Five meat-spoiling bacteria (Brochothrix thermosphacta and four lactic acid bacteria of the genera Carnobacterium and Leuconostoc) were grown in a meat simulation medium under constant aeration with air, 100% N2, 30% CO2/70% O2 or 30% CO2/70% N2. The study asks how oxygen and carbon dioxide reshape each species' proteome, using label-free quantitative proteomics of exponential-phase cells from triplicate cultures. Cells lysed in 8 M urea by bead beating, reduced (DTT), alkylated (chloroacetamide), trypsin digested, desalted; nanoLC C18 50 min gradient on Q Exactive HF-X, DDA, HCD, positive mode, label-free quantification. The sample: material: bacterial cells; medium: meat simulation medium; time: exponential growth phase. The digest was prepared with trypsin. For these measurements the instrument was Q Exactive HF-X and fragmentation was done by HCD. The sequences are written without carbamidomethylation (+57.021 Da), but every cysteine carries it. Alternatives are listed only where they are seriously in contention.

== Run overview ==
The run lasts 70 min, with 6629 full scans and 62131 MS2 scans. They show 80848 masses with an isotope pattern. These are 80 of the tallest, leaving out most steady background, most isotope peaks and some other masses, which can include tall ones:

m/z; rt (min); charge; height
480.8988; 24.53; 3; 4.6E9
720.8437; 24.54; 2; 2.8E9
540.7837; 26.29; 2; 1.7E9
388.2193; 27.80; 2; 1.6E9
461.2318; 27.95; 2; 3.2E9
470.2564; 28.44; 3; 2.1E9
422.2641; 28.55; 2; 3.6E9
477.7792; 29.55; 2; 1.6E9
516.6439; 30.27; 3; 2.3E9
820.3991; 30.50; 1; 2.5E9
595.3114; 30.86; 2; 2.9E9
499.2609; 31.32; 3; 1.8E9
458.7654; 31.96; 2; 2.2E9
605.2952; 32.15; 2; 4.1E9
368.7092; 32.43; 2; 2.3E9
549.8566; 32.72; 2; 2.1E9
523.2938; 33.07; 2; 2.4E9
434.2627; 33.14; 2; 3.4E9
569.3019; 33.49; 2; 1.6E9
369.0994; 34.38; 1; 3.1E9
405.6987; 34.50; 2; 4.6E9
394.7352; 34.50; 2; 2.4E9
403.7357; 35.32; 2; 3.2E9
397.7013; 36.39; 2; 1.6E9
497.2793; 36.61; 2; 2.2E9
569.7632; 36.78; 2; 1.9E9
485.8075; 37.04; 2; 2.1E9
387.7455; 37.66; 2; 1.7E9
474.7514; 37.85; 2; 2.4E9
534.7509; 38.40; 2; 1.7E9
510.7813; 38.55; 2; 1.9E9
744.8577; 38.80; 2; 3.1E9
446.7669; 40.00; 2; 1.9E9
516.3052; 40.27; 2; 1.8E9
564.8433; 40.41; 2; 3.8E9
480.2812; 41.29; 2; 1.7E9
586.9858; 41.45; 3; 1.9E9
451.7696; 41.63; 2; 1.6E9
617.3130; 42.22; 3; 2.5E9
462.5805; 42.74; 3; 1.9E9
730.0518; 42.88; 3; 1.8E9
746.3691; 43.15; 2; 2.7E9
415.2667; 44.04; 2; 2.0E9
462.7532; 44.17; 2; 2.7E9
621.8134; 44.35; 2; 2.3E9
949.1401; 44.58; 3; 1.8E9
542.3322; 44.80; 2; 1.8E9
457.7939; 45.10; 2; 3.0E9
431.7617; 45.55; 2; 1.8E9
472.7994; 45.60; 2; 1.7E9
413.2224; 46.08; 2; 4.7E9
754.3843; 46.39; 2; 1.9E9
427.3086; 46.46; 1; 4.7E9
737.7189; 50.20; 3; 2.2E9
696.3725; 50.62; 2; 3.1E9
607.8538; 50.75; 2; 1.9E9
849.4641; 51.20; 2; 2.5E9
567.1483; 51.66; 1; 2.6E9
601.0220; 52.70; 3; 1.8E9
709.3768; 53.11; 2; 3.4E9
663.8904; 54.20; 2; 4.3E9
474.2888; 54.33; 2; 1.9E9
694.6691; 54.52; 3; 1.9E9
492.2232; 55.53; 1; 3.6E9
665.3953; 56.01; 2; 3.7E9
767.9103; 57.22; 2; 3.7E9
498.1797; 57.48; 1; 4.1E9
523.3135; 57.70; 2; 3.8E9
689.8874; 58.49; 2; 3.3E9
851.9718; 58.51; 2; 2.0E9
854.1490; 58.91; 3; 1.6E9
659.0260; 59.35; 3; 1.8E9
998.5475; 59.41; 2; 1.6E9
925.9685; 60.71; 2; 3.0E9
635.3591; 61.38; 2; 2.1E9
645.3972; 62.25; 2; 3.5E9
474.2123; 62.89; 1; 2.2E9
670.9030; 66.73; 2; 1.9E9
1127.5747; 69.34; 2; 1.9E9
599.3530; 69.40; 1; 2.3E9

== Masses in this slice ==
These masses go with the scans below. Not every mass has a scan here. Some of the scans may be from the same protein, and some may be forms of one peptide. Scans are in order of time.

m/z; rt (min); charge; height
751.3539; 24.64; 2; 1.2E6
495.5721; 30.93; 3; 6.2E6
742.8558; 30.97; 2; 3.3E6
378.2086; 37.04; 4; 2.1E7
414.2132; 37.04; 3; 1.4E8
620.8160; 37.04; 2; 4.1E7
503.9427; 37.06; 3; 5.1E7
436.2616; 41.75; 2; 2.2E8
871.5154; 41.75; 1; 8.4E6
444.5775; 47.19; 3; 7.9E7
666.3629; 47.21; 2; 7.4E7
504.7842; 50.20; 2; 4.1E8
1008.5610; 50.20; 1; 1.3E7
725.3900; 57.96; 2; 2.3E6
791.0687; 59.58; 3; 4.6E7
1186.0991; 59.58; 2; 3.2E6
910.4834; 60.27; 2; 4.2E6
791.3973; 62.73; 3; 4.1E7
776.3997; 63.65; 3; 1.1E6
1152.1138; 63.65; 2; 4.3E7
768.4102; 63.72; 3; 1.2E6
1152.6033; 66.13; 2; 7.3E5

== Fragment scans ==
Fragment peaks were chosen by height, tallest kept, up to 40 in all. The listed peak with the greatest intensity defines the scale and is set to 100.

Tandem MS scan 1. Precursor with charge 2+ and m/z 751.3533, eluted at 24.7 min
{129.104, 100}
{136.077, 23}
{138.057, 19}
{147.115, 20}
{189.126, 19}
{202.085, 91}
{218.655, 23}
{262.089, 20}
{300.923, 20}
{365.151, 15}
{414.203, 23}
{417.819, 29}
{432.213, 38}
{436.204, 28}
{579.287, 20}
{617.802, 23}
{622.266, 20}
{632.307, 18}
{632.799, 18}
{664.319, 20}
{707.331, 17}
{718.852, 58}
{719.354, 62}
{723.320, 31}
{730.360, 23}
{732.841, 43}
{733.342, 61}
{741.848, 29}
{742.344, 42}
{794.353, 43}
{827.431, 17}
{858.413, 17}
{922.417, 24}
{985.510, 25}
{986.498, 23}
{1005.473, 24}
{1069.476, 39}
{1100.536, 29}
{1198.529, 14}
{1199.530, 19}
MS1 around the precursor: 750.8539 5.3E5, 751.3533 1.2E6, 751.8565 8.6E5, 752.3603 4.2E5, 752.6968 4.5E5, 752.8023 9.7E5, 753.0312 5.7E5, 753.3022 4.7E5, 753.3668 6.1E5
Peak identities: y(3) +NM[+15.9949]R at 436.204, y(5) +AD at 622.266, y(6) +T at 723.320, y(7) +A at 794.353, y(8) +Q at 922.417, y(9) +F at 1069.476, y(10) +E at 1198.529, b(4) at 432.213, b(5) +F at 579.287, b(6) +Q at 707.331, y(7)-CH4SO at 730.360, y(8)-CH4SO at 858.413, b(4)-H2O at 414.203, p-CH4SO++ at 718.852, p-H2O++ at 741.848, p-NH3++ at 742.344, p-CH4SO++ 13C at 719.354, y(10) 13C at 1199.530
Putative peptide: SSKEFQATADNM[+15.9949]R at M+1, 99%
From: Tyrosine decarboxylase (tdc, A0AAW9K3Z8)

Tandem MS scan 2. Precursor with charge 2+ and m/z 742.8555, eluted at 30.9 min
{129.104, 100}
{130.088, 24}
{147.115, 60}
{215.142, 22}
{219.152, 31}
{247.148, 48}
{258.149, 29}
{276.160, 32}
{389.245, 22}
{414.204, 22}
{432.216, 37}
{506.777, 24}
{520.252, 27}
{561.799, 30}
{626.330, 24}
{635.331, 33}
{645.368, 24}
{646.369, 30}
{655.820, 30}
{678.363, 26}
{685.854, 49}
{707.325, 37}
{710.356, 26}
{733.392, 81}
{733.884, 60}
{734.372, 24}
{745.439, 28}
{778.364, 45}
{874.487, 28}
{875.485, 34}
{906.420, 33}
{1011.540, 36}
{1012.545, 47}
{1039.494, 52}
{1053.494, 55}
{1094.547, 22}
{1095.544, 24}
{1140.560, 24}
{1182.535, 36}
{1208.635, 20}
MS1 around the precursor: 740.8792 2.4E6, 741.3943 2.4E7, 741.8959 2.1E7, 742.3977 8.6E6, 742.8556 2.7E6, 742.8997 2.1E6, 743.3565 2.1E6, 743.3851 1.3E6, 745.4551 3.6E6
Peak identities: y(6) at 707.325, y(7) +A at 778.364, y(8) +Q at 906.420, y(9) +F at 1053.494, y(10) +E at 1182.535, y(11)++ +K at 655.820, b(4) at 432.216, b(4)-H2O at 414.204
Putative peptide: SSKEFQATADNMR, 99%
From: Tyrosine decarboxylase (tdc, A0AAW9K3Z8)

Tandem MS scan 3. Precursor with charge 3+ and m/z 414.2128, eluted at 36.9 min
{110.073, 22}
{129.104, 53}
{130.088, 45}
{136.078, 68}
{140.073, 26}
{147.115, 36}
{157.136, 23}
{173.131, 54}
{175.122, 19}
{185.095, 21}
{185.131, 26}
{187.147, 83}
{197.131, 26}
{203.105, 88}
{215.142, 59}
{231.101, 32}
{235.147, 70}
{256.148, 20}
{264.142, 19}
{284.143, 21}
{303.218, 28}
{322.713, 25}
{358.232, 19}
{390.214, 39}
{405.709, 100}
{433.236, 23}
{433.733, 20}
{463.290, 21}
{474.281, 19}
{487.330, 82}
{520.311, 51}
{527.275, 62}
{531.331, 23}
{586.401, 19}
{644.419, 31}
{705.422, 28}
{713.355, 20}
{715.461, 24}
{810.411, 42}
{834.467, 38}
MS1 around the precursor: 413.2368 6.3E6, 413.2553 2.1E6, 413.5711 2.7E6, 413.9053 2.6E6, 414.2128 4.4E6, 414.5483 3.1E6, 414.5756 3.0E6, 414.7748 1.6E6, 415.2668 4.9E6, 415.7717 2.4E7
Peak identities: y(1) +R at 175.122, y(4) +SAG at 390.214, y(5) +H at 527.275, y(5)++ at 264.142, y(6) +W at 713.355, y(7) +P at 810.411, y(7)++ at 405.709, b(2) +TE at 231.101, a(2) at 203.105, immonium H at 110.073
Putative peptide: TESLPWHSAGR, 99%
From: Tyrosine decarboxylase (tdc, A0AAW9K3Z8)

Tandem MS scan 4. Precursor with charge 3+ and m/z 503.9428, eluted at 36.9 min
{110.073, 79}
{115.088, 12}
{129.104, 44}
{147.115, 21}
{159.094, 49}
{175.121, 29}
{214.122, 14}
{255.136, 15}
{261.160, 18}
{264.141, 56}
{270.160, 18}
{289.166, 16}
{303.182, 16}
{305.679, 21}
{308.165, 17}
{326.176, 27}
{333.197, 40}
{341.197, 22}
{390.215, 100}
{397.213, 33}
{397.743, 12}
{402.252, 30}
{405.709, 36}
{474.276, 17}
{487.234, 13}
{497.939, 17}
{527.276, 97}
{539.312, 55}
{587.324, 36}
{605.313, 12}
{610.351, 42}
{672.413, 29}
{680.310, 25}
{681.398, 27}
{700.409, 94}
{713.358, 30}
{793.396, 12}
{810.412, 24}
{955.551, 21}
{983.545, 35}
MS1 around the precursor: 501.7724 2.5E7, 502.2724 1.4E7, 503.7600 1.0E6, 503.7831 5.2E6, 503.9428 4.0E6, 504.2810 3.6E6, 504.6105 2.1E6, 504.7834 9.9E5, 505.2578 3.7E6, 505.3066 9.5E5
Compared with scan 3, the neutral mass is about 269.19 Da heavier. Recurring here: scan 3's y(1), y(4), y(5), y(5)++, y(6), y(7) and y(7)++.
Peak identities: y(1) +R at 175.121, y(3) +AG at 303.182, y(4) +S at 390.215, y(5) +H at 527.276, y(5)++ at 264.141, y(6) +W at 713.358, y(7) +P at 810.412, y(7)++ at 405.709, b(5) at 587.324, b(6) +L at 700.409, b(8) +PW at 983.545, y(5)-H2O++ at 255.136, a(6) at 672.413, a(8) at 955.551, p-H2O+++ at 497.939, immonium H at 110.073, immonium W at 159.094
Putative peptide: LRTESLPWHSAGR, 99%
From: Tyrosine decarboxylase (tdc, A0AAW9K3Z8)

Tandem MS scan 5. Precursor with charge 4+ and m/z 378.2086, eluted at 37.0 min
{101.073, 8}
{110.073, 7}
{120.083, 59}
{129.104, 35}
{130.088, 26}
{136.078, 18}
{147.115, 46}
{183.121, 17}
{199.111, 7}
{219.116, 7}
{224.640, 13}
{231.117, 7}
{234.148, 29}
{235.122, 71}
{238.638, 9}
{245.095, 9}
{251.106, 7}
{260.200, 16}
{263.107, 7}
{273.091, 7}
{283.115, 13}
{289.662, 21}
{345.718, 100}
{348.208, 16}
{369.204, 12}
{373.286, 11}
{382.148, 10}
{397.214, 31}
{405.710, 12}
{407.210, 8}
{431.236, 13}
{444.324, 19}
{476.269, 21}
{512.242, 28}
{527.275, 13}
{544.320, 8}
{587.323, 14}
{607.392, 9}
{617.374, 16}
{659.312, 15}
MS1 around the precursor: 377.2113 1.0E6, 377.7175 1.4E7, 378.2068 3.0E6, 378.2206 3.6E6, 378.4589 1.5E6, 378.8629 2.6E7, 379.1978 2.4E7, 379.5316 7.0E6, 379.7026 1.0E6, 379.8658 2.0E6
The same neutral mass as scan 4, at another charge and at about the same time. The peaks in common include scan 4's b(5), y(5) and y(7)++.
Peak identities: y(5) at 527.275, y(7)++ +PW at 405.710, b(5) at 587.323, immonium H at 110.073
Putative peptide: LRTESLPWHSAGR, 65%; else IEDERPNPDAILK, 20%
Another sequence also explains some of the peaks.
From: Tyrosine decarboxylase (tdc, A0AAW9K3Z8), if the peptide is right

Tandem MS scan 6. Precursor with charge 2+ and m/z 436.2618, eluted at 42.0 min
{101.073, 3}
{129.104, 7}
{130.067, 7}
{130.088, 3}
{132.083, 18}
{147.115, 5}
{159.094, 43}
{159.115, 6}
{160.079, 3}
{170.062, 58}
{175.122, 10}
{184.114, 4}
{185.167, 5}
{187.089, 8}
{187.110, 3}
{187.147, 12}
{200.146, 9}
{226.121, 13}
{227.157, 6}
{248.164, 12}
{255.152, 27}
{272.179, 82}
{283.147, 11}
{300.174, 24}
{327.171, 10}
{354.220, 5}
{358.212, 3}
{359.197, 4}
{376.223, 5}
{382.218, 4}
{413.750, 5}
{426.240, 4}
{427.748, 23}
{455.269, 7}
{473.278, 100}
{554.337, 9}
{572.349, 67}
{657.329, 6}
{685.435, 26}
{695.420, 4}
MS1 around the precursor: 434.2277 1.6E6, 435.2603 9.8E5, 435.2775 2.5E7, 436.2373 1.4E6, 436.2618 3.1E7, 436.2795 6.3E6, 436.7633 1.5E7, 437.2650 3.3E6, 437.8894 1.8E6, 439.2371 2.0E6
Peak identities: y(1) +K at 147.115, y(2) +T at 248.164, y(3) +Q at 376.223, y(4) +P at 473.278, y(5) +V at 572.349, y(6) +I at 685.435, b(2) +WI at 300.174, y(1)-H2O at 129.104, y(1)-NH3 at 130.088, y(3)-H2O at 358.212, y(3)-NH3 at 359.197, y(4)-H2O at 455.269, y(5)-H2O at 554.337, a(2) at 272.179, p-NH3++ at 427.748, internal PQ at 226.121, internal PQT at 327.171, internal VPQT at 426.240, immonium Q at 101.073, immonium W at 159.094
Putative peptide: WIVPQTK, 99%
From: Tyrosine decarboxylase (tdc, A0AAW9K3Z8)

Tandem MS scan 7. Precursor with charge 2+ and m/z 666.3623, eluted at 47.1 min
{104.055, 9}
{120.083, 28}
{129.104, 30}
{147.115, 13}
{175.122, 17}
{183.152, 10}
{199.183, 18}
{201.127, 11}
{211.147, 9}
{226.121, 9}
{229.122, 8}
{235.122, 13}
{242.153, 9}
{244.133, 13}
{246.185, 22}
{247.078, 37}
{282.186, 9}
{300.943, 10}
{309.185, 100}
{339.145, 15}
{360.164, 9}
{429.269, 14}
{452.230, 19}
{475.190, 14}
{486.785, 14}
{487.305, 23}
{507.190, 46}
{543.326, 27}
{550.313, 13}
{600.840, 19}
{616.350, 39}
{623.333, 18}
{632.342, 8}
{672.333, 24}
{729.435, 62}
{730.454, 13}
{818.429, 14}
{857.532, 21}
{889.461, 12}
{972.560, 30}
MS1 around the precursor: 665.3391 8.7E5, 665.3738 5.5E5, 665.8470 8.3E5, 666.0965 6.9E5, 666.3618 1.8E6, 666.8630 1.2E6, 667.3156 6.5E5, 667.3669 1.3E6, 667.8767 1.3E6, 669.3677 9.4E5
Peak identities: y(1) +R at 175.122, y(4) +AQI at 487.305, y(5) +E at 616.350, y(6) +L at 729.435, y(7) +K at 857.532, y(7)++ at 429.269, y(8) +D at 972.560, y(8)++ at 486.785, y(9)++ +I at 543.326, y(10)++ +D at 600.840, b(2) +MD at 247.078, b(3) +I at 360.164, b(4) +D at 475.190, internal DI-CO at 201.127, internal DI at 229.122, internal QI at 242.153, internal DK at 244.133, immonium M at 104.055
Putative peptide: MDIDKLEAQIR, 99%
From: Tyrosine decarboxylase (tdc, A0AAW9K3Z8)

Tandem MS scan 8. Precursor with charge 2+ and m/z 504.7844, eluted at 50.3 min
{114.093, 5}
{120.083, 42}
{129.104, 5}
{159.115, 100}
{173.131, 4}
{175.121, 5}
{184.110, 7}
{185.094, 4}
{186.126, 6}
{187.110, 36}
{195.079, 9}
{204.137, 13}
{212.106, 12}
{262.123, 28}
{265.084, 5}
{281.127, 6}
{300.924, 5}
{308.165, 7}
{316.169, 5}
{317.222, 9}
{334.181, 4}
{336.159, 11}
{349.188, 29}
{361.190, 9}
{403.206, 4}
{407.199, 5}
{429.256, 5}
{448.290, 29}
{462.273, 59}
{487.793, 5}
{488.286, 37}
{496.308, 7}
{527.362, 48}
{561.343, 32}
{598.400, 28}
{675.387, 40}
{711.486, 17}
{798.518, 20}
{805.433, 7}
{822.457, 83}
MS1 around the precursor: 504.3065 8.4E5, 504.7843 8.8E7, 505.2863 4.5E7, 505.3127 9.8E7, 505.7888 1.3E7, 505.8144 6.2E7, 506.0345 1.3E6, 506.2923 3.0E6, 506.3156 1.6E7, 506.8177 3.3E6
Peak identities: y(1) +R at 175.121, y(3) +SS at 349.188, y(4) +L at 462.273, y(5) +V at 561.343, y(6) +N at 675.387, y(7) +F at 822.457, b(2) +SV at 187.110, b(3) +F at 334.181, y(7)-NH3 at 805.433, b(3)-H2O at 316.169, a(2) at 159.115, internal FN at 262.123, internal VFN at 361.190, immonium F at 120.083
Putative peptide: SVFNVLSSR, 99%
From: Tyrosine decarboxylase (tdc, A0AAW9K3Z8)

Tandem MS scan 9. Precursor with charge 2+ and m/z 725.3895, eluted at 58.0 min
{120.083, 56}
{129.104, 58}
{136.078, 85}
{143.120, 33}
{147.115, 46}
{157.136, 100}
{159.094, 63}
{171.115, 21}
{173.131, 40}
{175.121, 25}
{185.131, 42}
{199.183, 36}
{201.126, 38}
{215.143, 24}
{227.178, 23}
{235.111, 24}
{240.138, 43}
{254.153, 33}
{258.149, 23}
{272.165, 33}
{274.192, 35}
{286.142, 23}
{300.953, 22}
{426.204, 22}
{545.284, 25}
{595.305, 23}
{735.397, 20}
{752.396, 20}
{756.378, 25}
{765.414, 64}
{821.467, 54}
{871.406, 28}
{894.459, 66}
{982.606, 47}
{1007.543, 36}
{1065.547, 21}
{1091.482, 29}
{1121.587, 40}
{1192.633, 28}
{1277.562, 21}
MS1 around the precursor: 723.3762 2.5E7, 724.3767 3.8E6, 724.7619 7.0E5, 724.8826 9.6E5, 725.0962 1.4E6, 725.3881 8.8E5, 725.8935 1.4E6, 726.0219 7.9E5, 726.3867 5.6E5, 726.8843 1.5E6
Peak identities: y(1) +R at 175.121, y(4) +WYA at 595.305, y(6) +GL at 765.414, y(7) +E at 894.459, y(8) +L at 1007.543, y(9) +N at 1121.587, y(10) +A at 1192.633, b(3) +GSI at 258.149, b(3)-H2O at 240.138, b(5)-NH3 at 426.204, internal SIA-H2O at 254.153, internal SIA at 272.165, immonium Y at 136.078, immonium W at 159.094
Putative peptide: GSIANLEGLWYAR, 99%
From: Tyrosine decarboxylase (tdc, A0AAW9K3Z8)

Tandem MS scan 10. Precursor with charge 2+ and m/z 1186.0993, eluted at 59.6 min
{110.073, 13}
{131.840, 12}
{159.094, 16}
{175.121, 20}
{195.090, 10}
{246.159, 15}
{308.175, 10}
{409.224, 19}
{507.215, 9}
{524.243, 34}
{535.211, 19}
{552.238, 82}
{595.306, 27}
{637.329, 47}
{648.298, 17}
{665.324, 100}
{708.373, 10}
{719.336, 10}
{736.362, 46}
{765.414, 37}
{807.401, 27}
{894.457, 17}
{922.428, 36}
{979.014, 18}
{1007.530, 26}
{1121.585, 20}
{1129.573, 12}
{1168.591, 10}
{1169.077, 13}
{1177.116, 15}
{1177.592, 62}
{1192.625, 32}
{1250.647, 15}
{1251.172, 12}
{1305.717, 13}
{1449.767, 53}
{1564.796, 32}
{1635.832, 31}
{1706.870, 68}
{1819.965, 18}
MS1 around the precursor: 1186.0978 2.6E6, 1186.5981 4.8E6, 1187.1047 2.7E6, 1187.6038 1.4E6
Compared with scan 9, the neutral mass is about 921.42 Da heavier. The peaks in common include scan 9's y(1), y(4), y(6), y(7), y(9) and y(10).
Peak identities: y(1) +R at 175.121, y(2) +A at 246.159, y(3) +Y at 409.224, y(4) +W at 595.306, y(6) +GL at 765.414, y(7) +E at 894.457, y(9) +NL at 1121.585, y(10) +A at 1192.625, y(11) +I at 1305.717, y(13) +GS at 1449.767, y(14) +D at 1564.796, y(15) +A at 1635.832, y(16) +A at 1706.870, y(17) +I at 1819.965, y(18)++ +H at 979.014, b(5) at 552.238, b(6) +I at 665.324, b(7) +A at 736.362, b(8) +A at 807.401, b(9) +D at 922.428, b(5)-NH3 at 535.211, b(6)-NH3 at 648.298, b(7)-NH3 at 719.336, a(5) at 524.243, a(6) at 637.329, p-NH3++ at 1177.592, internal GH at 195.090, internal GHI at 308.175, immonium H at 110.073, immonium W at 159.094
Putative peptide: NGWGHIAADGSIANLEGLWYAR, 99%
From: Tyrosine decarboxylase (tdc, A0AAW9K3Z8)

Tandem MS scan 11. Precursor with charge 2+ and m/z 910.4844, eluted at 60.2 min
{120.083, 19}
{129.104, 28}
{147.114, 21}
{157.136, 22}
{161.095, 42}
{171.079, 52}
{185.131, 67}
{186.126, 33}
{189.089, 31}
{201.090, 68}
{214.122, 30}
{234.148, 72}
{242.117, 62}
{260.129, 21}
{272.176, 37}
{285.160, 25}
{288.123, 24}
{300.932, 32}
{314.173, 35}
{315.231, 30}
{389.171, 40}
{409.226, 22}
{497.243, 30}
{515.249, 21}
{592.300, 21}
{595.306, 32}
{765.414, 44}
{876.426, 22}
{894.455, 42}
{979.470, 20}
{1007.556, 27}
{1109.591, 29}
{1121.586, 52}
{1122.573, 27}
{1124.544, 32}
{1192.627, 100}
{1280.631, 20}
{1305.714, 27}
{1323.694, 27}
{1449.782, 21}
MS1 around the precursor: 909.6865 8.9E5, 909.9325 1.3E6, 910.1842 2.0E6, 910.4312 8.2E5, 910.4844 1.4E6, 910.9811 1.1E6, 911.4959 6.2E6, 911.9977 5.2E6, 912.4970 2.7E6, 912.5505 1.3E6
Relative to scan 9, the neutral mass is about 370.19 Da heavier. Shared peaks include scan 9's y(4), y(6), y(7), y(9) and y(10).
Peak identities: y(3) +YAR at 409.226, y(4) +W at 595.306, y(6) +GL at 765.414, y(7) +E at 894.455, y(9) +NL at 1121.586, y(10) +A at 1192.627, y(11) +I at 1305.714, y(13) +GS at 1449.782, b(2) +IA at 185.131, b(6) at 515.249, b(6)-H2O at 497.243, a(2) at 157.136
Putative peptide: IAADGSIANLEGLWYAR, 99%
From: Tyrosine decarboxylase (tdc, A0AAW9K3Z8)

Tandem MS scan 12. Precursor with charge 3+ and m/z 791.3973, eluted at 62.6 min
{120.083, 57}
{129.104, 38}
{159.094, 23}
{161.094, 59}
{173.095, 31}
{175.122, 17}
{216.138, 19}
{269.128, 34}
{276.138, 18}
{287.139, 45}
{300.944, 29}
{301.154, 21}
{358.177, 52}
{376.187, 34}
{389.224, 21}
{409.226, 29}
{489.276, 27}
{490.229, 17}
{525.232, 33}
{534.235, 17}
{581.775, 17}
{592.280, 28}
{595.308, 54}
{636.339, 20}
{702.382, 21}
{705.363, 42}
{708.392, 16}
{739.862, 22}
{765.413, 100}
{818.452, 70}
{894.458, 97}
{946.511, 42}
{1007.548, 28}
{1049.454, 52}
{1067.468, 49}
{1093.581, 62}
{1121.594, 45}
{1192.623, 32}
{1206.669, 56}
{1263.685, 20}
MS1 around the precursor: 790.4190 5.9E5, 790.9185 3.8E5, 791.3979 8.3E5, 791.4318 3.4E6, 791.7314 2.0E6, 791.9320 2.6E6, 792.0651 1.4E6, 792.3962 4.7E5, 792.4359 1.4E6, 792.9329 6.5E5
Relative to scan 10, this peptide measures about 0.99 Da heavier. The peaks in common include that scan's y(1), y(3), y(4), y(6), y(7), y(9) and y(10).
Peak identities: y(1) +R at 175.122, y(3) +YA at 409.226, y(4) +W at 595.308, y(5) +L at 708.392, y(6) +G at 765.413, y(7) +E at 894.458, y(8) +L at 1007.548, y(9) +N at 1121.594, y(10) +A at 1192.623, b(11) at 1067.468, b(11)++ at 534.235, b(15)++ at 739.862, b(11)-H2O at 1049.454, b(11)-H2O++ at 525.232, b(12)-H2O++ at 581.775, immonium W at 159.094
Putative peptide: N[+0.9840]GWGHIAADGSIANLEGLWYAR, 70%
From: Tyrosine decarboxylase (tdc, A0AAW9K3Z8), if the peptide is right

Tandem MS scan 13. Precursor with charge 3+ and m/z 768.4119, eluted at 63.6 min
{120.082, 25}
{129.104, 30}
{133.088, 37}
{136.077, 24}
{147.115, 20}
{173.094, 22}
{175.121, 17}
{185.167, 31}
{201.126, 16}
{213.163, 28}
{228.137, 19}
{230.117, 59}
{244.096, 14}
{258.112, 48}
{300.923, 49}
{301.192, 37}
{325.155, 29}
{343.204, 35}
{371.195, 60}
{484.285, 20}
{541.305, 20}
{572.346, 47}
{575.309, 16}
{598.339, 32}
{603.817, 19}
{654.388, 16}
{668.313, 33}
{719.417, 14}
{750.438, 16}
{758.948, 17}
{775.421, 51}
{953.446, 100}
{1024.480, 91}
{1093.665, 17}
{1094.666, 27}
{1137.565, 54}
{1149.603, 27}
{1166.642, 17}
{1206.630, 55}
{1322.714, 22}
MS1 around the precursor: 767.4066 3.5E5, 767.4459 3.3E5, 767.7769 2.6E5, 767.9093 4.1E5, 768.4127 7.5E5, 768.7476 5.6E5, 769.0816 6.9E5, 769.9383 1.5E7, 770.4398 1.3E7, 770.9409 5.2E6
Peak identities: y(1) +R at 175.121, y(5) at 668.313, y(8) +GEV at 953.446, y(9) +A at 1024.480, y(10) +I at 1137.565, b(3) +AAD at 258.112, b(4) +I at 371.195, b(5) +I at 484.285, b(6) +G at 541.305, b(7) +I at 654.388, b(12) at 1166.642, a(3) at 230.117, a(4) at 343.204, internal VI-CO at 185.167, internal VI at 213.163, internal QV at 228.137, internal DQ at 244.096, immonium Y at 136.077
Putative peptide: AADIIGIGLDQVIAGEVNSEYR, 90%
From: Tyrosine decarboxylase (tdc, A0AAW9K3Z8)

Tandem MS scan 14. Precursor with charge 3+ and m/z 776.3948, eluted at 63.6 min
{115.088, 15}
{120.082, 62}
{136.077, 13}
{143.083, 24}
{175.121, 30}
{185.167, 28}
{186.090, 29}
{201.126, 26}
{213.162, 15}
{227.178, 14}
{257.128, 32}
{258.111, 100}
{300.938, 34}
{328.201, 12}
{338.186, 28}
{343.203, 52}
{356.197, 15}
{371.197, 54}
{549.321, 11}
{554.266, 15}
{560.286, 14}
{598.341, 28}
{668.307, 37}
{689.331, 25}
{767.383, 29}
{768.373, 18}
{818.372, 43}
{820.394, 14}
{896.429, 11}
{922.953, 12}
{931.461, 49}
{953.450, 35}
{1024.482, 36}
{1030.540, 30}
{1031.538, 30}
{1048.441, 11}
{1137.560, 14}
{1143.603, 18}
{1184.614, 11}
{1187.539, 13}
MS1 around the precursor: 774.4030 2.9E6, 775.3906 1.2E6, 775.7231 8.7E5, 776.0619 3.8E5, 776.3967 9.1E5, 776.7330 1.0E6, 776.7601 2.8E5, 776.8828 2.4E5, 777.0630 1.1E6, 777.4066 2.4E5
Relative to scan 13, the neutral mass is about 23.95 Da heavier. The peaks in common include scan 13's b(3), b(4), y(1), y(5), y(8), y(9) and y(10).
Peak identities: y(1) +R at 175.121, y(2) +Y at 338.186, y(4) +SE at 554.266, y(5) +N at 668.307, y(6) +V at 767.383, y(7) +E at 896.429, y(8) +G at 953.450, y(9) +A at 1024.482, y(10) +I at 1137.560, b(2) +AA at 143.083, b(3) +D at 258.111, b(4) +I at 371.197, y(10)-H2O++ at 560.286, a(2) at 115.088, a(4) at 343.203, internal VI-CO at 185.167, internal VI at 213.162, internal II at 227.178, immonium Y at 136.077
Putative peptide: AADIIGIGLDQVIAGEVNSEYR plus an aluminium ion in place of three protons (+23.958 Da), site not determined, 90%
From: Tyrosine decarboxylase (tdc, A0AAW9K3Z8)

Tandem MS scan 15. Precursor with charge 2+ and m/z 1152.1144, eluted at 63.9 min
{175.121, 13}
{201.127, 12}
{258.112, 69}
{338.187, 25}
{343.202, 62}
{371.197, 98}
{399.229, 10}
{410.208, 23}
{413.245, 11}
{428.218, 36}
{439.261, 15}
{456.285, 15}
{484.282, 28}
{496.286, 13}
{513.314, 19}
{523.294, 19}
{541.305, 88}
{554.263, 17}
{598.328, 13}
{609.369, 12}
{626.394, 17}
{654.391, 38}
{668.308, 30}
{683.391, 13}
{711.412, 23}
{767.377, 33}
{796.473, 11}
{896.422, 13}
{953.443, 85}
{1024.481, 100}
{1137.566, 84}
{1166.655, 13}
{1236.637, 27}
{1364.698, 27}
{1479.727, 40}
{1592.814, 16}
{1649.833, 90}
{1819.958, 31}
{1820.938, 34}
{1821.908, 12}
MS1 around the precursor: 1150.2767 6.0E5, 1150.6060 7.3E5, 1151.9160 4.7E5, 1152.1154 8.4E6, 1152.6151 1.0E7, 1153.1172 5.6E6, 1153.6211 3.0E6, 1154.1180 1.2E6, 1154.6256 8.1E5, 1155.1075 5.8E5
The same neutral mass as scan 13, at another charge and at about the same time. The peaks in common include that scan's b(6), b(7), b(12), y(1), y(5), y(8), y(9) and y(10).
Peak identities: y(1) +R at 175.121, y(2) +Y at 338.187, y(4) +SE at 554.263, y(5) +N at 668.308, y(6) +V at 767.377, y(7) +E at 896.422, y(8) +G at 953.443, y(9) +A at 1024.481, y(10) +I at 1137.566, y(11) +V at 1236.637, y(12) +Q at 1364.698, y(13) +D at 1479.727, y(14) +L at 1592.814, y(15) +G at 1649.833, b(3) +AAD at 258.112, b(4) +I at 371.197, b(5) +I at 484.282, b(6) +G at 541.305, b(7) +I at 654.391, b(8) +G at 711.412, b(12) at 1166.655, b(6)-H2O at 523.294, b(19)-NH3 at 1819.958, a(4) at 343.202, a(5) at 456.285, a(7) at 626.394, internal DIIG at 399.229, internal ADII at 413.245
Putative peptide: AADIIGIGLDQVIAGEVNSEYR, 99%
From: Tyrosine decarboxylase (tdc, A0AAW9K3Z8)

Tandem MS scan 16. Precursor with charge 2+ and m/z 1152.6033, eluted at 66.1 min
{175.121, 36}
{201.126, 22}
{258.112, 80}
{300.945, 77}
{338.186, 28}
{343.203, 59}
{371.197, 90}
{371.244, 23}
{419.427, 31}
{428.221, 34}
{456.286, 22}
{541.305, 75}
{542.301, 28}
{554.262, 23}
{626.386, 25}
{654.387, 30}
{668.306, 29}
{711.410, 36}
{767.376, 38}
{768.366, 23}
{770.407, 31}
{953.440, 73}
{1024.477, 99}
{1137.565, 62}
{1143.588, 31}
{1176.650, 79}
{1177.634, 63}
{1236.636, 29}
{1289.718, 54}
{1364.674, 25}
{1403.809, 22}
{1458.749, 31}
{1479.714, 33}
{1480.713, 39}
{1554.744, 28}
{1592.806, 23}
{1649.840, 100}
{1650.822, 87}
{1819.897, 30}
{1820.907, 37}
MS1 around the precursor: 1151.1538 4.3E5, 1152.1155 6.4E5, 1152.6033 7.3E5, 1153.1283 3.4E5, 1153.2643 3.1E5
Relative to scan 15, this peptide measures about 0.98 Da heavier. The peaks in common include scan 15's y(2), y(4), y(5), y(6), y(8), y(9), y(10) and y(11). Shifted by that mass: scan 15's y(13) to 1480.713, y(15) to 1650.822.
Peak identities: y(1) +R at 175.121, y(2) +Y at 338.186, y(4) +SE at 554.262, y(5) +N at 668.306, y(6) +V at 767.376, y(8) +GE at 953.440, y(9) +A at 1024.477, y(10) +I at 1137.565, y(11) +V at 1236.636, y(13) +DQ[+0.9840] at 1480.713, y(15) +GL at 1650.822, y(17) +GI at 1820.907, b(3) +AAD at 258.112, b(4) +I at 371.197, b(6) +IG at 541.305, b(7) +I at 654.387, b(8) +G at 711.410, a(4) at 343.203, p-H2O++ at 1143.588
Putative peptide: AADIIGIGLDQ[+0.9840]VIAGEVNSEYR, 60%; else AADIIGIGLDQVIAGEVNSEYR at M+1, 20%
Deamidation and a 13C precursor both add about 1 Da.
From: Tyrosine decarboxylase (tdc, A0AAW9K3Z8), if the peptide is right

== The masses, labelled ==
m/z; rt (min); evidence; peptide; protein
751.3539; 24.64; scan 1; SSKEFQATADNM[+15.9949]R at M+1; tdc
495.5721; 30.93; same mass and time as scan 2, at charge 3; SSKEFQATADNMR; tdc
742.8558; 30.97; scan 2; SSKEFQATADNMR; tdc
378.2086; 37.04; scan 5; LRTESLPWHSAGR (uncertain); tdc, if the peptide is right
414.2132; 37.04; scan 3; TESLPWHSAGR; tdc
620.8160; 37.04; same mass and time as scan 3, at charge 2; TESLPWHSAGR; tdc
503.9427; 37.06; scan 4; LRTESLPWHSAGR; tdc
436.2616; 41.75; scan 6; WIVPQTK; tdc
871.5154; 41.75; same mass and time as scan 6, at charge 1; WIVPQTK; tdc
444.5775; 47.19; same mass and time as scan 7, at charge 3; MDIDKLEAQIR; tdc
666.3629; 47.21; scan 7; MDIDKLEAQIR; tdc
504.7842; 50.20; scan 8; SVFNVLSSR; tdc
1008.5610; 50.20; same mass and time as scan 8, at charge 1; SVFNVLSSR; tdc
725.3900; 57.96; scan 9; GSIANLEGLWYAR; tdc
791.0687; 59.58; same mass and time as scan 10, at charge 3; NGWGHIAADGSIANLEGLWYAR; tdc
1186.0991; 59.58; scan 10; NGWGHIAADGSIANLEGLWYAR; tdc
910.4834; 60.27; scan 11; IAADGSIANLEGLWYAR; tdc
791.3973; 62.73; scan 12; N[+0.9840]GWGHIAADGSIANLEGLWYAR (uncertain); tdc, if the peptide is right
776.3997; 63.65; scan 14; AADIIGIGLDQVIAGEVNSEYR and an aluminium ion in place of three protons (+23.958 Da), position not fixed by the fragments; tdc
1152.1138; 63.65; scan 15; AADIIGIGLDQVIAGEVNSEYR; tdc
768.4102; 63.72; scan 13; AADIIGIGLDQVIAGEVNSEYR; tdc
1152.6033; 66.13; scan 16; AADIIGIGLDQ[+0.9840]VIAGEVNSEYR (uncertain); tdc, if the peptide is right

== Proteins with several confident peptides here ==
- Scans 1, 2, 3, 4, 6, 7, 8, 9, 10, 11, 13, 14 and 15: 10 peptides of Tyrosine decarboxylase (tdc, A0AAW9K3Z8). These scans cover residues 59-93, 148-169, 233-239 and 246-278 of its 618 residues. Scans 5, 12 and 16 may belong here too.